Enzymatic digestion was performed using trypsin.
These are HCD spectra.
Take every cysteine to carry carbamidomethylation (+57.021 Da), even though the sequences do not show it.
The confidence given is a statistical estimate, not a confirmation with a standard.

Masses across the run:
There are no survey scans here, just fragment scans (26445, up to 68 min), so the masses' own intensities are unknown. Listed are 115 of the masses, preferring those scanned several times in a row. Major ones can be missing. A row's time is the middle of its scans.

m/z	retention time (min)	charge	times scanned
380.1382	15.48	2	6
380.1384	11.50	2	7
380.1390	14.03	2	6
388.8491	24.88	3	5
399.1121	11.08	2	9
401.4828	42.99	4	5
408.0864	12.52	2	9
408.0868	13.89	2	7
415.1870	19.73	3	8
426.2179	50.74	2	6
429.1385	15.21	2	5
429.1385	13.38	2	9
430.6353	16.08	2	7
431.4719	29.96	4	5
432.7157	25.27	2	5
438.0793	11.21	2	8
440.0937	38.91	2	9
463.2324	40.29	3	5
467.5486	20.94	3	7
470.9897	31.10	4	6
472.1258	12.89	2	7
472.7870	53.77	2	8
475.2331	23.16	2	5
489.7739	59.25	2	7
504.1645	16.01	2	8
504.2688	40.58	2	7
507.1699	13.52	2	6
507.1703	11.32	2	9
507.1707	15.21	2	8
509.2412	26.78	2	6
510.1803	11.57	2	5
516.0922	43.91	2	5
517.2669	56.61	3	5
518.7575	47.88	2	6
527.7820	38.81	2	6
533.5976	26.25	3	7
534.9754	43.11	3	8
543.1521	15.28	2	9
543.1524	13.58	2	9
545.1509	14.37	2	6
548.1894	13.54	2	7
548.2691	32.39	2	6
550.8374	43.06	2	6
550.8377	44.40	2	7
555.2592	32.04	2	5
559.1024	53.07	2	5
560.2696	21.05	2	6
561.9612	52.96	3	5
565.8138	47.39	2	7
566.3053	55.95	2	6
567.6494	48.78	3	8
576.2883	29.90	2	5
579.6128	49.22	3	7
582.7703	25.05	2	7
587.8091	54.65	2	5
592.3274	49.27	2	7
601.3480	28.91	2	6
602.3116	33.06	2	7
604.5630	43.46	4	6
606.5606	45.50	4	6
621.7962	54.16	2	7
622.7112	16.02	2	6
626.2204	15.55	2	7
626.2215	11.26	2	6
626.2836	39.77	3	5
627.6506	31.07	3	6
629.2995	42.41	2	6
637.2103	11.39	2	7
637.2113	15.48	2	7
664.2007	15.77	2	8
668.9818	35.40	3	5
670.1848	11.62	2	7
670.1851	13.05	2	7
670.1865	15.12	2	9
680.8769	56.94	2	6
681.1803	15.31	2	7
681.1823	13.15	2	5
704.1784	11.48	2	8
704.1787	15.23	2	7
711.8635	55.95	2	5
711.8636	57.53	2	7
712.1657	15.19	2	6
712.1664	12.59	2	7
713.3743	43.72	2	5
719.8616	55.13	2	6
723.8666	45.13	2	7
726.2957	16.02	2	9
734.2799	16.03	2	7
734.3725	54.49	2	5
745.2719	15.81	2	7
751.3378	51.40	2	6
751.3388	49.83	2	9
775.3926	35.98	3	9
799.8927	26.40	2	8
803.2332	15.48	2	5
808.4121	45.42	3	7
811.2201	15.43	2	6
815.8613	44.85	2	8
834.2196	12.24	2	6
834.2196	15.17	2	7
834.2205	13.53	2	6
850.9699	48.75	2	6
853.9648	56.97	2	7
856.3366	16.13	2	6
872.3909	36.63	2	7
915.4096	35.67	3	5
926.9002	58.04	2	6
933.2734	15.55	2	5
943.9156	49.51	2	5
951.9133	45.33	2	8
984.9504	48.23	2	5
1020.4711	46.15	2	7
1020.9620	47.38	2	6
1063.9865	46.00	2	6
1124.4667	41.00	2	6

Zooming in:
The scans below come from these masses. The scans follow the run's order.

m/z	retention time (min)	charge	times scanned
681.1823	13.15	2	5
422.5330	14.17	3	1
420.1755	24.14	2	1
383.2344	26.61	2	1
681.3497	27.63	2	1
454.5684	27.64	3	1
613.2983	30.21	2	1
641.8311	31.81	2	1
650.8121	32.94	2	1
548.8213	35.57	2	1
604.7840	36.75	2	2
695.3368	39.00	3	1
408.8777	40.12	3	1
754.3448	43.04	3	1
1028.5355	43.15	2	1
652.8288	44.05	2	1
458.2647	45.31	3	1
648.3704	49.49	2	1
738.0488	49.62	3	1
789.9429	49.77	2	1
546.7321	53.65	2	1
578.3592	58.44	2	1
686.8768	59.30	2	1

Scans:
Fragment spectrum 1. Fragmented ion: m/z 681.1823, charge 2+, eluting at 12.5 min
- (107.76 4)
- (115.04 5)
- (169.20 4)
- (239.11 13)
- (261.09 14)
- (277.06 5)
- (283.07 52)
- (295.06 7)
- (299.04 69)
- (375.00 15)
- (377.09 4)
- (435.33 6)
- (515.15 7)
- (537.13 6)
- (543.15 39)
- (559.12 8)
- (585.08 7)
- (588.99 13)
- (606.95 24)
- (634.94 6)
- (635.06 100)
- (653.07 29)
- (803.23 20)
Sequences that fit: unidentified

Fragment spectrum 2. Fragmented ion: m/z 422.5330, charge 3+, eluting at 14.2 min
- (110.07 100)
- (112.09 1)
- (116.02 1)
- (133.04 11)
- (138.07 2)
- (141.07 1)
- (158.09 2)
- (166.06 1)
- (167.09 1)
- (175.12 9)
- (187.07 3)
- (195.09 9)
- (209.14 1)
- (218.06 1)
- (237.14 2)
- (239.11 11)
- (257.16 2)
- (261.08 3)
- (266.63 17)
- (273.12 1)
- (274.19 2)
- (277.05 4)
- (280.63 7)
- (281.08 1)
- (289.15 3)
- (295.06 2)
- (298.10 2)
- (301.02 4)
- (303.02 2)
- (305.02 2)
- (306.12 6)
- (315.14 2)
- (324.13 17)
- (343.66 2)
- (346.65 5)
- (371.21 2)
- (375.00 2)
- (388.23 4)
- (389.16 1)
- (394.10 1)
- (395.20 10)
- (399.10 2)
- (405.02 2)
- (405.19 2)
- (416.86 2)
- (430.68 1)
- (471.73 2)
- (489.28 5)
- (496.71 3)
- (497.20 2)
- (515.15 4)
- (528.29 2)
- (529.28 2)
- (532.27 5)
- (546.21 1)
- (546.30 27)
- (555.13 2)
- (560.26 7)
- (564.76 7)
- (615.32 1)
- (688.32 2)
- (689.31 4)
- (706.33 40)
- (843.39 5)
Sequences that fit:
* HGEVHCGTNVR - 0.99
Fragment assignments:
- 110.07: imm(H)
- 112.09: imm(R-NH3)
- 133.04: imm(C(cam))
- 158.09: y(1)-NH3
- 167.09: a(2)
- 175.12: y(1)
- 187.07: int GE
- 195.09: b(2)
- 209.14: int VH-CO
- 218.06: int CG
- 237.14: int VH
- 257.16: y(2)-NH3
- 273.12: int GTN
- 274.19: y(2)
- 280.63: b(5)++
- 298.10: int HC
- 306.12: b(3)-H2O
- 324.13: b(3)
- 371.21: y(3)-NH3
- 388.23: y(3)
- 389.16: b(7)++
- 405.19: b(4)-H2O
- 416.86: prec-NH3+++
- 430.68: b(8)-H2O++
- 471.73: y(8)++
- 489.28: y(4)
- 496.71: b(9)++
- 528.29: y(5)-H2O
- 546.30: y(5)
- 560.26: b(5)
- 564.76: y(10)++
- 688.32: y(6)-H2O
- 689.31: y(6)-NH3
- 706.33: y(6)
- 843.39: y(7)

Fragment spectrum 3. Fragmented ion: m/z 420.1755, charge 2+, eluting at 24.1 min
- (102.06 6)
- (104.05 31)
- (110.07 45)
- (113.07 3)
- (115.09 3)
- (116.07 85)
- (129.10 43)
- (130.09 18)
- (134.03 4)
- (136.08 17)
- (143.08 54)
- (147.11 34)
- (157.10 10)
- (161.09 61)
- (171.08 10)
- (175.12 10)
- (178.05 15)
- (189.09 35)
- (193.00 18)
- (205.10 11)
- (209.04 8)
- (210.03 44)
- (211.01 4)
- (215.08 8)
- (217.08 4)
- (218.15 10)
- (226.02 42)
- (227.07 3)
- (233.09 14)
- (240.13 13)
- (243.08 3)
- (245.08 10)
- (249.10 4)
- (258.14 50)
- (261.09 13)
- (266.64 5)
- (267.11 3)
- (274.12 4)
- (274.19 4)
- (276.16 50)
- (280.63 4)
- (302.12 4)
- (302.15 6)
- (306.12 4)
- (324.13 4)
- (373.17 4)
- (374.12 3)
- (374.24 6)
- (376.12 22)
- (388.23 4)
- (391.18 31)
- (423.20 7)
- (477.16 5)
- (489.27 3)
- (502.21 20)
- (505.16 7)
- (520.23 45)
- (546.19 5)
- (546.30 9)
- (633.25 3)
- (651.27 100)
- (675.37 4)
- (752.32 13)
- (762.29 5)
Sequences that fit:
* STMEDEK - 0.99
Fragment assignments:
- 102.06: imm(E)
- 104.05: imm(M)
- 129.10: y(1)-H2O
- 130.09: y(1)-NH3
- 147.11: y(1)
- 161.09: a(2)
- 171.08: b(2)-H2O
- 189.09: b(2)
- 205.10: int TM-CO
- 215.08: int TM-H2O
- 217.08: int ED-CO
- 227.07: int ED-H2O
- 233.09: int TM
- 243.08: int ME-H2O
- 245.08: int ED
- 258.14: y(2)-H2O
- 261.09: int ME
- 276.16: y(2)
- 302.12: b(3)-H2O
- 373.17: y(3)-H2O
- 374.12: int EDE
- 376.12: int MED
- 391.18: y(3)
- 477.16: int TMED
- 502.21: y(4)-H2O
- 505.16: int MEDE
- 520.23: y(4)
- 546.19: b(5)-H2O
- 633.25: y(5)-H2O
- 651.27: y(5)
- 752.32: y(6)

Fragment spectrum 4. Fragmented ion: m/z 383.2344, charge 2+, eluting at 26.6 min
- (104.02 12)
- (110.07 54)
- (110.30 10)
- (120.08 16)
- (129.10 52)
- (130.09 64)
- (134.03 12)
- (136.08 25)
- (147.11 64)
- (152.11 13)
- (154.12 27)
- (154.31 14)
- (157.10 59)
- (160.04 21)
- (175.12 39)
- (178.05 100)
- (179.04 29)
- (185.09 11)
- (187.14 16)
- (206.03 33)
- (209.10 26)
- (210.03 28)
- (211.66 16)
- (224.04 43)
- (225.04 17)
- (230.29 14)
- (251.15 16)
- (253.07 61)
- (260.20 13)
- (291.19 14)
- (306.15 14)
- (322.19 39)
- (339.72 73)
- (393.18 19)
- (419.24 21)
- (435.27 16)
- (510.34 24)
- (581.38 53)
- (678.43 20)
Sequences that fit:
* SPAHLIK - 0.98
Fragment assignments:
- 110.07: imm(H)
- 129.10: y(1)-H2O
- 130.09: y(1)-NH3
- 147.11: y(1)
- 157.10: a(2)
- 185.09: b(2)
- 260.20: y(2)
- 291.19: y(5)++
- 306.15: int PAH
- 322.19: int AHL
- 339.72: y(6)++
- 393.18: b(4)
- 419.24: int PAHL
- 435.27: int AHLI
- 510.34: y(4)
- 581.38: y(5)
- 678.43: y(6)

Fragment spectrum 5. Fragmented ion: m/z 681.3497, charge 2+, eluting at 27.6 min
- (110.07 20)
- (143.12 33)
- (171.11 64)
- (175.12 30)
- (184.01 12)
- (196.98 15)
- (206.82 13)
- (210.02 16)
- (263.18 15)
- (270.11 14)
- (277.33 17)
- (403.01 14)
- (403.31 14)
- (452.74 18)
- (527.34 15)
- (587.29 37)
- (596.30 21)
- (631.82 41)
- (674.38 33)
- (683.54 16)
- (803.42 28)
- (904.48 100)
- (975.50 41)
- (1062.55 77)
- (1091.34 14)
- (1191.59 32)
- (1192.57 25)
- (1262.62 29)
Sequences that fit:
* VAESATEEEIKR - 0.99
Fragment assignments:
- 143.12: a(2)
- 171.11: b(2)
- 175.12: y(1)
- 452.74: y(7)++
- 527.34: y(4)-H2O
- 587.29: y(10)-H2O++
- 596.30: y(10)++
- 631.82: y(11)++
- 674.38: y(5)
- 803.42: y(6)
- 904.48: y(7)
- 975.50: y(8)
- 1062.55: y(9)
- 1191.59: y(10)
- 1262.62: y(11)

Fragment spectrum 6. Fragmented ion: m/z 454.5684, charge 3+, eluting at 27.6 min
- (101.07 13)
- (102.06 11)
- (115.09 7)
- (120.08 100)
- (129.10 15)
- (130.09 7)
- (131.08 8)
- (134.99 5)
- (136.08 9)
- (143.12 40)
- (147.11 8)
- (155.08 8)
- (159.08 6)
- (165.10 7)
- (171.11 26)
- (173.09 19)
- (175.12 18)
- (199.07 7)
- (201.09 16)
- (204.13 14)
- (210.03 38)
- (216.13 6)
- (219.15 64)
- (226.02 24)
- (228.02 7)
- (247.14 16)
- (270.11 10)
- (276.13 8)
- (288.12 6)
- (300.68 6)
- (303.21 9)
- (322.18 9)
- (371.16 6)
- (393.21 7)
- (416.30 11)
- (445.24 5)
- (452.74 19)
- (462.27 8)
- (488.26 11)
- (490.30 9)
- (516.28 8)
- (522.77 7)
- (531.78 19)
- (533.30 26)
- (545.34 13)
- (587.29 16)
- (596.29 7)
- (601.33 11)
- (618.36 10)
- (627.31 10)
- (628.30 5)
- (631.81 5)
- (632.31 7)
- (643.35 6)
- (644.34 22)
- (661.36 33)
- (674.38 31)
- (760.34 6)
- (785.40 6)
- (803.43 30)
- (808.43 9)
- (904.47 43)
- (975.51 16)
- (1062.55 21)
Same neutral mass as scan 5, at another charge and at about the same time. Shared peaks include scan 5's y(5), y(6), y(7), y(7)++, y(8), y(9), y(10)++ and y(11)++.
Sequences that fit:
* VAESATEEEIKR - 0.99
Fragment assignments:
- 102.06: imm(E)
- 143.12: a(2)
- 171.11: b(2)
- 175.12: y(1)
- 270.11: int AES-H2O
- 288.12: int AES
- 303.21: y(2)
- 393.21: y(6)-H2O++
- 416.30: y(3)
- 452.74: y(7)++
- 488.26: y(8)++
- 522.77: y(9)-H2O++
- 531.78: y(9)++
- 545.34: y(4)
- 587.29: y(10)-H2O++
- 596.29: y(10)++
- 631.81: y(11)++
- 632.31: y(11)++ 13C
- 674.38: y(5)
- 803.43: y(6)
- 904.47: y(7)
- 975.51: y(8)
- 1062.55: y(9)

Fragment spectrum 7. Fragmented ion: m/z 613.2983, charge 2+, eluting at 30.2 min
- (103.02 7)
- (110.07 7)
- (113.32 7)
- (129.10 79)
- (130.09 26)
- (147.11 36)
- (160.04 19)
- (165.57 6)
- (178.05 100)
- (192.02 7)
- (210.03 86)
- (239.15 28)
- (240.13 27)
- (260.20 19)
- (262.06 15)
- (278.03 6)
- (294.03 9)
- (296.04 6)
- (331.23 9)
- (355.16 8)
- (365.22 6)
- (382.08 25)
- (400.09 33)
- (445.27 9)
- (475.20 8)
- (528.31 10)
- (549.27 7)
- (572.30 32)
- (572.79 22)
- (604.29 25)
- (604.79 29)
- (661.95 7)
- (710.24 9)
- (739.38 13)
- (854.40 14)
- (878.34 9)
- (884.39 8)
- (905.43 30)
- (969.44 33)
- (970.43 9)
Sequences that fit:
* QKDDFM[Oxidation]NAIK - 0.99
Fragment assignments:
- 129.10: y(1)-H2O
- 130.09: y(1)-NH3
- 147.11: y(1)
- 239.15: b(2)-H2O
- 240.13: b(2)-NH3
- 260.20: y(2)
- 331.23: y(3)
- 355.16: b(3)-NH3
- 445.27: y(4)
- 475.20: b(8)-NH3++
- 549.27: y(9)++
- 604.29: prec-H2O++
- 604.79: prec-NH3++
- 739.38: y(6)
- 854.40: y(7)
- 878.34: b(7)-NH3
- 905.43: y(8)-CH4SO
- 969.44: y(8)

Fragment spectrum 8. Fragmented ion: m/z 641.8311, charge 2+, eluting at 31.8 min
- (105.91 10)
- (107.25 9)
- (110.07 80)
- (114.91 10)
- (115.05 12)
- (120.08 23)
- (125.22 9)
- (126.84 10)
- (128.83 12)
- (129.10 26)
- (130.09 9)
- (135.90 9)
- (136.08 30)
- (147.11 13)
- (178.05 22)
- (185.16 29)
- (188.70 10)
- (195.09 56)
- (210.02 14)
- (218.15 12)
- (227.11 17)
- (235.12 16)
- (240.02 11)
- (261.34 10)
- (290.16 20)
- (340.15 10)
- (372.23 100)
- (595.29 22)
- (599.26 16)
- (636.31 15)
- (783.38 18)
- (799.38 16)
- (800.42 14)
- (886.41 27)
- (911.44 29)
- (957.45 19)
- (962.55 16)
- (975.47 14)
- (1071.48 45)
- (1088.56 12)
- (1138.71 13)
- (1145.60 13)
Sequences that fit:
* HGIEGAAFQPGAK - 0.99
Fragment assignments:
- 110.07: imm(H)
- 120.08: imm(F)
- 129.10: y(1)-H2O
- 130.09: y(1)-NH3
- 147.11: y(1)
- 195.09: b(2)
- 218.15: y(2)
- 290.16: b(3)-H2O
- 372.23: y(4)
- 636.31: b(7)
- 783.38: b(8)
- 911.44: b(9)
- 1145.60: y(12)

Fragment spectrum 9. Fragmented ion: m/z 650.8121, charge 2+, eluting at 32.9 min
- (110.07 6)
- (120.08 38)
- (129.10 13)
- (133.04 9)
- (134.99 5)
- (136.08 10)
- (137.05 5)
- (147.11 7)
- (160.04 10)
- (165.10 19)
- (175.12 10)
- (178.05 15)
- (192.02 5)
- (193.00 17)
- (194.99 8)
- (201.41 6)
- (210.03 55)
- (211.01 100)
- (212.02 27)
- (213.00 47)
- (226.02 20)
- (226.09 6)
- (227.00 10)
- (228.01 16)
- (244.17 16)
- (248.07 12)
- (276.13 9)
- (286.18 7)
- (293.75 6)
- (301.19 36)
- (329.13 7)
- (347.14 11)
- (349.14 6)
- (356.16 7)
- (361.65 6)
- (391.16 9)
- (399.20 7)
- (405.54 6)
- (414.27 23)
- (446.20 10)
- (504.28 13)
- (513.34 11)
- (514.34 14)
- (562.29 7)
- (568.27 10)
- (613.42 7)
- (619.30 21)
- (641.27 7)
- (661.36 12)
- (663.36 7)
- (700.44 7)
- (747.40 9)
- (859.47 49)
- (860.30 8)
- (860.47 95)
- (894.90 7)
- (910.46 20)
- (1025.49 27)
Sequences that fit:
* FQDYKDSLER - 0.99
Fragment assignments:
- 120.08: imm(F)
- 136.08: imm(Y)
- 175.12: y(1)
- 276.13: b(2)
- 391.16: b(3)
- 504.28: y(4)
- 568.27: y(9)-H2O++
- 619.30: y(5)
- 747.40: y(6)
- 910.46: y(7)
- 1025.49: y(8)

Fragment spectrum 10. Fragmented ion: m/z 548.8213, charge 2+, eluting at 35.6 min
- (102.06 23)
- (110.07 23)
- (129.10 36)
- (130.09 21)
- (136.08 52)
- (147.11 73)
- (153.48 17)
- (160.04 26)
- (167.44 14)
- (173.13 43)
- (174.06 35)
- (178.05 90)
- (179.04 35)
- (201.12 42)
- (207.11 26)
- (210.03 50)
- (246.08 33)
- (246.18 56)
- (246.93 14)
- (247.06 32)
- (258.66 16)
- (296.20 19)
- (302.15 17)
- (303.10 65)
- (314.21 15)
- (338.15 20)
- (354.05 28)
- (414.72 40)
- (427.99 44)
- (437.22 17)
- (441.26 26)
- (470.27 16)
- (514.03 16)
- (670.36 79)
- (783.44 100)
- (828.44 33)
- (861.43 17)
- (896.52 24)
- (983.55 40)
Sequences that fit:
* LSILAEHVSK - 0.99
Fragment assignments:
- 102.06: imm(E)
- 110.07: imm(H)
- 129.10: y(1)-H2O
- 130.09: y(1)-NH3
- 147.11: y(1)
- 173.13: a(2)
- 201.12: b(2)
- 296.20: b(3)-H2O
- 314.21: b(3)
- 338.15: int AEH
- 437.22: int AEHV
- 470.27: y(4)
- 670.36: y(6)
- 783.44: y(7)
- 896.52: y(8)
- 983.55: y(9)

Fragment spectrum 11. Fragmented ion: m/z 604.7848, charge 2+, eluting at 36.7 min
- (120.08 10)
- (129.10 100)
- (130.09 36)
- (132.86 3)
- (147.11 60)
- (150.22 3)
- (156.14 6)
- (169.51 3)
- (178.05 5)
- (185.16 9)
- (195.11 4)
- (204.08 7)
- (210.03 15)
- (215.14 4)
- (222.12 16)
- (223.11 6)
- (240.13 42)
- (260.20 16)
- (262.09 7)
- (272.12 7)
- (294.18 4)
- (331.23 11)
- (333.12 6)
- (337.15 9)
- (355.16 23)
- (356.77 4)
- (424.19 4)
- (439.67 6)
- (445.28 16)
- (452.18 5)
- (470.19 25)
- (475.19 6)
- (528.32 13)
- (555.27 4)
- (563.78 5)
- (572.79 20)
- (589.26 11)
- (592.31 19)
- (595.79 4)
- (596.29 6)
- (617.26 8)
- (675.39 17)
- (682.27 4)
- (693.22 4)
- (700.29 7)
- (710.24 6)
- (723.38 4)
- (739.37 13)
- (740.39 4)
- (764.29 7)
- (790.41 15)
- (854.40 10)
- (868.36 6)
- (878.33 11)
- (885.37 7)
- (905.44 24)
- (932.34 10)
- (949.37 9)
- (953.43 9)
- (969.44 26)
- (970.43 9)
Against scan 7, the neutral mass is about 17.03 Da lighter. The peaks in common include scan 7's y(1), y(2), y(3), y(4), y(6), y(7) and y(8).
Sequences that fit:
* [Gln->pyro-Glu]-QKDDFM[Oxidation]NAIK - 0.99
Fragment assignments:
- 120.08: imm(F)
- 129.10: y(1)-H2O
- 130.09: y(1)-NH3
- 147.11: y(1)
- 222.12: b(2)-H2O
- 223.11: b(2)-NH3
- 240.13: b(2)
- 260.20: y(2)
- 262.09: int M[Oxidation]N
- 331.23: y(3)
- 333.12: int M[Oxidation]NA
- 337.15: b(3)-H2O
- 355.16: b(3)
- 439.67: b(7)++
- 445.28: y(4)
- 452.18: b(4)-H2O
- 470.19: b(4)
- 475.19: b(8)++
- 528.32: y(5)-CH4SO
- 572.79: prec-CH4SO++
- 589.26: a(5)
- 592.31: y(5)
- 595.79: prec-H2O++
- 617.26: b(5)
- 675.39: y(6)-CH4SO
- 700.29: b(6)-CH4SO
- 739.37: y(6)
- 764.29: b(6)
- 790.41: y(7)-CH4SO
- 854.40: y(7)
- 878.33: b(7)
- 885.37: b(8)-CH4SO
- 905.44: y(8)-CH4SO
- 932.34: b(8)-NH3
- 949.37: b(8)
- 969.44: y(8)

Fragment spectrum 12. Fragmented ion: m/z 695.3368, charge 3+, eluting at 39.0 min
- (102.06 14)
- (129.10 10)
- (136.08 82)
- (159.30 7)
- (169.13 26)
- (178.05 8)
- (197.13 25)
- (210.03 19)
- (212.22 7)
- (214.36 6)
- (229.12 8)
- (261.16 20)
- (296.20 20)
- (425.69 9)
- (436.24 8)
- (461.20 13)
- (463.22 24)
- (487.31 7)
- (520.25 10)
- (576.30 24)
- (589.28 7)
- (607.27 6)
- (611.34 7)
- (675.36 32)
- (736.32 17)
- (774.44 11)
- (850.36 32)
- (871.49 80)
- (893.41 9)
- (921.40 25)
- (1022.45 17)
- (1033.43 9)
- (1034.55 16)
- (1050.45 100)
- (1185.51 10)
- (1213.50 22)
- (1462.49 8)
Sequences that fit:
* RFSESENAEYPVVISDNK - 0.99
Fragment assignments:
- 102.06: imm(E)
- 129.10: y(1)-H2O
- 136.08: imm(Y)
- 169.13: int PV-CO
- 197.13: int PV
- 261.16: y(2)
- 296.20: int PVV
- 425.69: b(7)++
- 436.24: y(8)++
- 461.20: b(8)++
- 463.22: y(4)
- 520.25: b(4)
- 576.30: y(5)
- 589.28: b(5)-H2O
- 607.27: b(10)++
- 611.34: int PVVISD
- 675.36: y(6)
- 736.32: b(6)
- 774.44: y(7)
- 850.36: b(7)
- 871.49: y(8)
- 893.41: a(8)
- 921.40: b(8)
- 1022.45: a(9)
- 1033.43: b(9)-NH3
- 1034.55: y(9)
- 1050.45: b(9)
- 1185.51: a(10)
- 1213.50: b(10)

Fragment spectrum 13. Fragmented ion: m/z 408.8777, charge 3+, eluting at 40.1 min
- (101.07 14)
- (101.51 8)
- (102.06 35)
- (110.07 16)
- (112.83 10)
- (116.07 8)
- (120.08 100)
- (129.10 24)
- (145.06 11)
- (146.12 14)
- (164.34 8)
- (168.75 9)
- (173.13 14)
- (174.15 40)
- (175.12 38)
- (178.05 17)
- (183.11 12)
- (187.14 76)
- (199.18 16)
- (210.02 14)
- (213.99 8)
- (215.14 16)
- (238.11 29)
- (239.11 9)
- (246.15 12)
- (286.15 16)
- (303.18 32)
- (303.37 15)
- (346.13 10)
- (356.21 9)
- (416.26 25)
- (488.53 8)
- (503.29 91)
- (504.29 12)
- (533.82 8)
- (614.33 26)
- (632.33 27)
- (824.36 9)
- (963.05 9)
Sequences that fit:
* TISGSFESLQR - 0.99
Fragment assignments:
- 101.07: imm(Q)
- 102.06: imm(E)
- 120.08: imm(F)
- 145.06: int SG
- 175.12: y(1)
- 187.14: a(2)
- 215.14: b(2)
- 286.15: y(2)-NH3
- 303.18: y(2)
- 416.26: y(3)
- 503.29: y(4)
- 614.33: y(5)-H2O
- 632.33: y(5)

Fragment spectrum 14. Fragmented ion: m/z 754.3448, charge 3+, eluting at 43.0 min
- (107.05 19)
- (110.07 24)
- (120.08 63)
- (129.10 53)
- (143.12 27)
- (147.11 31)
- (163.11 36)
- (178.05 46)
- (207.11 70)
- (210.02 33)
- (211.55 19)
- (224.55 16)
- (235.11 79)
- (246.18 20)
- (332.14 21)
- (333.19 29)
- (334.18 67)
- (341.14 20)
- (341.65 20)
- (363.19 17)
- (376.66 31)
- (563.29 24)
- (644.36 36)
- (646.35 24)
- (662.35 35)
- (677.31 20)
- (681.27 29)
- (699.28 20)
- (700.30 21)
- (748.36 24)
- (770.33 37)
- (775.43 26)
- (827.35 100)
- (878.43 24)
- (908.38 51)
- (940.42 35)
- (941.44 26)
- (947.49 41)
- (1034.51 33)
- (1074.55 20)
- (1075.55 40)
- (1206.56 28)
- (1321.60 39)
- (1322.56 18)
Sequences that fit:
* HAAACSTAGIDGDSGDIVDMAVK - 0.99
Fragment assignments:
- 110.07: imm(H)
- 129.10: y(1)-H2O
- 147.11: y(1)
- 246.18: y(2)
- 341.14: b(7)-H2O++
- 376.66: b(8)-H2O++
- 563.29: y(5)
- 662.35: y(6)
- 681.27: b(7)-H2O
- 699.28: b(7)
- 748.36: prec-H2O+++
- 770.33: b(8)
- 775.43: y(7)
- 827.35: b(9)
- 940.42: b(10)
- 947.49: y(9)
- 1034.51: y(10)
- 1206.56: y(12)
- 1321.60: y(13)

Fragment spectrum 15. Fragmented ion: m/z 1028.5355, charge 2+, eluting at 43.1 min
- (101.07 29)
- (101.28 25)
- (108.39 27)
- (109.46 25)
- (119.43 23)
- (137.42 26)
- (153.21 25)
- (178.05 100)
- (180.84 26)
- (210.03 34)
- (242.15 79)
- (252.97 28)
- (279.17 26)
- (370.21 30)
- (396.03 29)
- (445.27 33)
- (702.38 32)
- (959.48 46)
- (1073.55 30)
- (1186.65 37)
Sequences that fit:
* LQQSLQ[Deamidated]ELREQQEANIK - 0.30
* LQQSLQELREQ[Deamidated]QEANIK - 0.25
* LQQSLQELREQQ[Deamidated]EANIK - 0.10
* something unlisted - 0.35
Fragment assignments for the first candidate:
- 101.07: imm(Q)
- 242.15: b(2)
- 370.21: b(3)
- 445.27: y(4)
- 702.38: y(6)
- 959.48: y(8)

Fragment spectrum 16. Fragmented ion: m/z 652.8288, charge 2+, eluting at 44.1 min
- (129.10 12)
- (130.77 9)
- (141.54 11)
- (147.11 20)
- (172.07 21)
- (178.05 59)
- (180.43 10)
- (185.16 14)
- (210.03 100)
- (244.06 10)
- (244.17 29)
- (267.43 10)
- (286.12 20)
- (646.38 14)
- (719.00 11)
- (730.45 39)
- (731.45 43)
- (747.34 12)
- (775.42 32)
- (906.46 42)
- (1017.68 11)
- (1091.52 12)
Sequences that fit:
* NGNIMEGSLLEK - 0.99
Fragment assignments:
- 129.10: y(1)-H2O
- 147.11: y(1)
- 172.07: b(2)
- 286.12: b(3)
- 646.38: y(6)
- 775.42: y(7)
- 906.46: y(8)

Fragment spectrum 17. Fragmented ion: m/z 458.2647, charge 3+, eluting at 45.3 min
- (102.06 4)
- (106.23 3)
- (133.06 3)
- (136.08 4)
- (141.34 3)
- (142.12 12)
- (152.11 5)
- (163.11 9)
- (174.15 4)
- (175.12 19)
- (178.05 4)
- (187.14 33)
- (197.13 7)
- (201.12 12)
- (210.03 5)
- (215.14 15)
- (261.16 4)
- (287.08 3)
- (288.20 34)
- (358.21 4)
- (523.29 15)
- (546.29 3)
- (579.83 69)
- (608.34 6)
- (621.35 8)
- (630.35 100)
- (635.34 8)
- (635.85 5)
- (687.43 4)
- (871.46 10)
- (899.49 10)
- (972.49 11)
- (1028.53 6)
Sequences that fit:
* ITLETLREEIR - 0.99
Fragment assignments:
- 102.06: imm(E)
- 175.12: y(1)
- 187.14: a(2)
- 197.13: b(2)-H2O
- 215.14: b(2)
- 288.20: y(2)
- 523.29: y(8)++
- 546.29: y(4)
- 579.83: y(9)++
- 621.35: y(10)-H2O++
- 630.35: y(10)++
- 899.49: y(7)-NH3
- 1028.53: y(8)-NH3

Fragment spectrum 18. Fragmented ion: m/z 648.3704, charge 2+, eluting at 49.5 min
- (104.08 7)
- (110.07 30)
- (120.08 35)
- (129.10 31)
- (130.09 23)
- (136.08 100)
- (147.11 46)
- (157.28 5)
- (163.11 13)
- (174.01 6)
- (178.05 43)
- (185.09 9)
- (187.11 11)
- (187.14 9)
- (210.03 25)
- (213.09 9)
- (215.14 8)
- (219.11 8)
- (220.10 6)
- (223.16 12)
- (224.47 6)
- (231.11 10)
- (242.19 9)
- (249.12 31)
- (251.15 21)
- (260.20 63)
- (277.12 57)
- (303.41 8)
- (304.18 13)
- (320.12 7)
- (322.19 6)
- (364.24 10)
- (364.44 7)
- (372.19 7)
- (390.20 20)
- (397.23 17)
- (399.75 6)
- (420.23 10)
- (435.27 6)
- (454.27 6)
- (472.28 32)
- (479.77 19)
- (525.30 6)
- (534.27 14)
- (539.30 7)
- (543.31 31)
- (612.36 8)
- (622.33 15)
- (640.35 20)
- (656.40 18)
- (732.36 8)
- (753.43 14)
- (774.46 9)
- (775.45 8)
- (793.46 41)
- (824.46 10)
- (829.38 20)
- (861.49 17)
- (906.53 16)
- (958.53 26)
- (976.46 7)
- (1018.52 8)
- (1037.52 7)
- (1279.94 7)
Sequences that fit:
* EFLIHIAPDLK - 0.99
Fragment assignments:
- 110.07: imm(H)
- 120.08: imm(F)
- 129.10: y(1)-H2O
- 130.09: y(1)-NH3
- 147.11: y(1)
- 185.09: int PD-CO
- 213.09: int PD
- 223.16: int IH-CO
- 249.12: a(2)
- 251.15: int IH
- 260.20: y(2)
- 277.12: b(2)
- 322.19: int HIA
- 364.24: int LIH
- 372.19: b(3)-H2O
- 390.20: b(3)
- 397.23: y(7)++
- 435.27: int IHIA
- 454.27: y(4)-H2O
- 472.28: y(4)
- 525.30: y(5)-H2O
- 543.31: y(5)
- 622.33: b(5)-H2O
- 640.35: b(5)
- 656.40: y(6)
- 753.43: b(6)
- 775.45: y(7)-H2O
- 793.46: y(7)
- 824.46: b(7)
- 906.53: y(8)
- 1018.52: b(9)-H2O

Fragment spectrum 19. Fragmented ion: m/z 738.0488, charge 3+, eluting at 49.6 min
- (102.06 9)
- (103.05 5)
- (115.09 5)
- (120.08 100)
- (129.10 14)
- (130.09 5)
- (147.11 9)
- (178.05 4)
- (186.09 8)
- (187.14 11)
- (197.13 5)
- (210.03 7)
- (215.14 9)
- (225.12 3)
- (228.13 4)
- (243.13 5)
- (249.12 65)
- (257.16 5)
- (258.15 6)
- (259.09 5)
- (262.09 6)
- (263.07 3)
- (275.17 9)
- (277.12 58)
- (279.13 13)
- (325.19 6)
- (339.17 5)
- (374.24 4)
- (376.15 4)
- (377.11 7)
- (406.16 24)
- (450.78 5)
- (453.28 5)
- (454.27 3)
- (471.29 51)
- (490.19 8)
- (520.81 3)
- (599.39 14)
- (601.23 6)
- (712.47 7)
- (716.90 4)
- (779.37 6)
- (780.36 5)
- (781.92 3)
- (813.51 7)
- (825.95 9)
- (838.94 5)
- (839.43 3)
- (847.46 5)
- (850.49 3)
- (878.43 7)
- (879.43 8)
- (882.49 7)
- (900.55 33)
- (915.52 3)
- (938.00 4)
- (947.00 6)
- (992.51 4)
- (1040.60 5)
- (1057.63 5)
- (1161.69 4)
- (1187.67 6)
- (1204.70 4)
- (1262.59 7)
Sequences that fit:
* FEELNM[Oxidation]DLFR[Deamidated]STLKPVQK - 0.90
Fragment assignments:
- 102.06: imm(E)
- 120.08: imm(F)
- 129.10: y(1)-H2O
- 130.09: y(1)-NH3
- 147.11: y(1)
- 187.14: int TL-CO
- 197.13: int PV
- 215.14: int TL
- 225.12: int EL-H2O
- 228.13: int LN
- 243.13: int EL
- 249.12: a(2)
- 257.16: y(2)-H2O
- 258.15: y(2)-NH3
- 259.09: int EE
- 262.09: int NM[Oxidation]
- 263.07: int M[Oxidation]D
- 275.17: y(2)
- 277.12: b(2)
- 325.19: int PVQ
- 374.24: y(3)
- 376.15: int M[Oxidation]DL
- 377.11: int NM[Oxidation]D
- 406.16: b(3)
- 450.78: y(8)++
- 453.28: y(4)-H2O
- 454.27: y(4)-NH3
- 471.29: y(4)
- 490.19: int LNM[Oxidation]D
- 520.81: y(9)-NH3++
- 599.39: y(5)
- 712.47: y(6)
- 716.90: y(12)++
- 781.92: y(13)-NH3++
- 813.51: y(7)
- 838.94: y(14)-NH3++
- 847.46: y(14)++
- 900.55: y(8)
- 1040.60: y(9)-NH3
- 1057.63: y(9)
- 1187.67: y(10)-NH3
- 1204.70: y(10)

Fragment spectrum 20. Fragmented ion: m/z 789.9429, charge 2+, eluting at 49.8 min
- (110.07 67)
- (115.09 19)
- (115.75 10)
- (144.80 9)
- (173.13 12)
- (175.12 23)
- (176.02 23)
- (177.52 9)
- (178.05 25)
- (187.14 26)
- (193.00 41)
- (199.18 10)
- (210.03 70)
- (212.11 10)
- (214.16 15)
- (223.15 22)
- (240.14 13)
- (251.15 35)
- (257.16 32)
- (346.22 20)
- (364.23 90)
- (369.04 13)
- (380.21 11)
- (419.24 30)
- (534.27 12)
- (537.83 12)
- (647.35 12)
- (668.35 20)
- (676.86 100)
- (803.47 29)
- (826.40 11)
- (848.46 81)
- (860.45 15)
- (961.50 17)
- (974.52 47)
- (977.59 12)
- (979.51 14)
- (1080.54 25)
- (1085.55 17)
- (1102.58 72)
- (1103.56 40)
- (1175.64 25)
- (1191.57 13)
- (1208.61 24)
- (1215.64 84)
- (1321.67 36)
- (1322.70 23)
Sequences that fit:
* LIHLQNNVLDIMR - 0.99
Fragment assignments:
- 110.07: imm(H)
- 175.12: y(1)
- 199.18: a(2)
- 223.15: int IH-CO
- 251.15: int IH
- 346.22: b(3)-H2O
- 364.23: b(3)
- 419.24: y(3)
- 534.27: y(4)
- 647.35: y(5)
- 668.35: y(11)-NH3++
- 676.86: y(11)++
- 860.45: y(7)
- 974.52: y(8)
- 1085.55: y(9)-NH3
- 1102.58: y(9)
- 1215.64: y(10)

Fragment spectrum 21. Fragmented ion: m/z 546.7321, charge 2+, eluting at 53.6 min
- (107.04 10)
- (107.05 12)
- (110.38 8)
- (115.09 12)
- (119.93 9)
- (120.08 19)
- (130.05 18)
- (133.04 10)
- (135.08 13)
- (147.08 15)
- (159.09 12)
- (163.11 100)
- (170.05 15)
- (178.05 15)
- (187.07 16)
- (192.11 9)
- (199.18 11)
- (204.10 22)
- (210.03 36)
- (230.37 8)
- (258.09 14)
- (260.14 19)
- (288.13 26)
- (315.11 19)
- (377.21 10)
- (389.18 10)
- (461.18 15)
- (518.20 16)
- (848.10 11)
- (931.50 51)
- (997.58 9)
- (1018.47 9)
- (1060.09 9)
Sequences that fit:
* TWTWGPCGQ - 0.99
Fragment assignments:
- 130.05: y(1)-NH3
- 133.04: imm(C(cam))
- 147.08: y(1)
- 159.09: imm(W)
- 187.07: y(2)-NH3
- 204.10: y(2)
- 260.14: a(2)
- 288.13: b(2)
- 315.11: int GPC
- 389.18: b(3)
- 461.18: y(4)
- 518.20: y(5)

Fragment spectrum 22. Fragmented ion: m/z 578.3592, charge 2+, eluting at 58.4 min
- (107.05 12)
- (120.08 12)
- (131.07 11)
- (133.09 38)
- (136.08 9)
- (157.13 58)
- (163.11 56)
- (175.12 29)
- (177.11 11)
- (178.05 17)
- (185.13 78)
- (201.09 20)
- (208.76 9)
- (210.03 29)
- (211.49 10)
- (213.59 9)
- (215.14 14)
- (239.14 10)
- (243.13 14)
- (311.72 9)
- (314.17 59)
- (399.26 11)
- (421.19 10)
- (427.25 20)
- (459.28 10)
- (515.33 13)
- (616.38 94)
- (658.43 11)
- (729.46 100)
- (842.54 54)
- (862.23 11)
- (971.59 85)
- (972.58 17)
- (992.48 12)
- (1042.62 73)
Sequences that fit:
* IAELLTNLLR - 0.99
Fragment assignments:
- 157.13: a(2)
- 175.12: y(1)
- 185.13: b(2)
- 201.09: int AE
- 215.14: int LT
- 243.13: int EL
- 314.17: b(3)
- 427.25: b(4)
- 515.33: y(4)
- 616.38: y(5)
- 729.46: y(6)
- 842.54: y(7)
- 971.59: y(8)
- 1042.62: y(9)

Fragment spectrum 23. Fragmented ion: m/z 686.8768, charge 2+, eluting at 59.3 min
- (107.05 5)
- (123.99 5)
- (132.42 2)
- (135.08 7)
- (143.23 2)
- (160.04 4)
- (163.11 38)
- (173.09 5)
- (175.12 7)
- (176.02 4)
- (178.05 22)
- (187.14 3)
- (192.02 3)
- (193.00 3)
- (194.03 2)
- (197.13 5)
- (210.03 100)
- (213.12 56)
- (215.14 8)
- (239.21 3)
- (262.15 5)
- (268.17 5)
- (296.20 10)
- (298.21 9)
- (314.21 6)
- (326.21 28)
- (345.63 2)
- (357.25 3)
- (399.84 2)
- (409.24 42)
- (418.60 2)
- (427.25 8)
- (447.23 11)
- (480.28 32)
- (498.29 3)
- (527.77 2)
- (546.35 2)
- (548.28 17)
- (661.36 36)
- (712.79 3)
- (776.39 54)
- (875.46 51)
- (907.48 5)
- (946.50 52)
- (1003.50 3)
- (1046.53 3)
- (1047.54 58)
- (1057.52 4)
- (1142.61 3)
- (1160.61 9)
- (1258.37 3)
Sequences that fit:
* [Acetyl]-AVLTAVDLTNASR - 0.99
Fragment assignments:
- 173.09: int TA
- 175.12: y(1)
- 187.14: int LT-CO
- 197.13: int LT-H2O
- 213.12: b(2)
- 215.14: int LT
- 262.15: y(2)
- 296.20: int VLT-H2O
- 298.21: a(3)
- 314.21: int VLT
- 326.21: b(3)
- 409.24: b(4)-H2O
- 427.25: b(4)
- 447.23: y(4)
- 480.28: b(5)-H2O
- 498.29: b(5)
- 548.28: y(5)
- 661.36: y(6)
- 776.39: y(7)
- 875.46: y(8)
- 946.50: y(9)
- 1047.54: y(10)

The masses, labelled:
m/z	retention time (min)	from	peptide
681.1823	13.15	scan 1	unknown
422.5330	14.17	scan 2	HGEVHCGTNVR
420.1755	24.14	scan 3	STMEDEK
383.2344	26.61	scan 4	SPAHLIK
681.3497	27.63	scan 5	VAESATEEEIKR
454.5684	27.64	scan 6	VAESATEEEIKR
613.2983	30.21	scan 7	QKDDFM[Oxidation]NAIK
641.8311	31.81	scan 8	HGIEGAAFQPGAK
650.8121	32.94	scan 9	FQDYKDSLER
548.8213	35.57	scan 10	LSILAEHVSK
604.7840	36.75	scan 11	[Gln->pyro-Glu]-QKDDFM[Oxidation]NAIK
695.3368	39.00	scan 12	RFSESENAEYPVVISDNK
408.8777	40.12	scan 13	TISGSFESLQR
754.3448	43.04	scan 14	HAAACSTAGIDGDSGDIVDMAVK
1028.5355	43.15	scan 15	LQQSLQ[Deamidated]ELREQQEANIK (only a guess)
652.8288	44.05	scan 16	NGNIMEGSLLEK
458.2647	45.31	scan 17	ITLETLREEIR
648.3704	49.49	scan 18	EFLIHIAPDLK
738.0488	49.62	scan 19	FEELNM[Oxidation]DLFR[Deamidated]STLKPVQK
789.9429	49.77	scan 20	LIHLQNNVLDIMR
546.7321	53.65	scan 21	TWTWGPCGQ
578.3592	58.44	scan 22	IAELLTNLLR
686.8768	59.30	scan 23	[Acetyl]-AVLTAVDLTNASR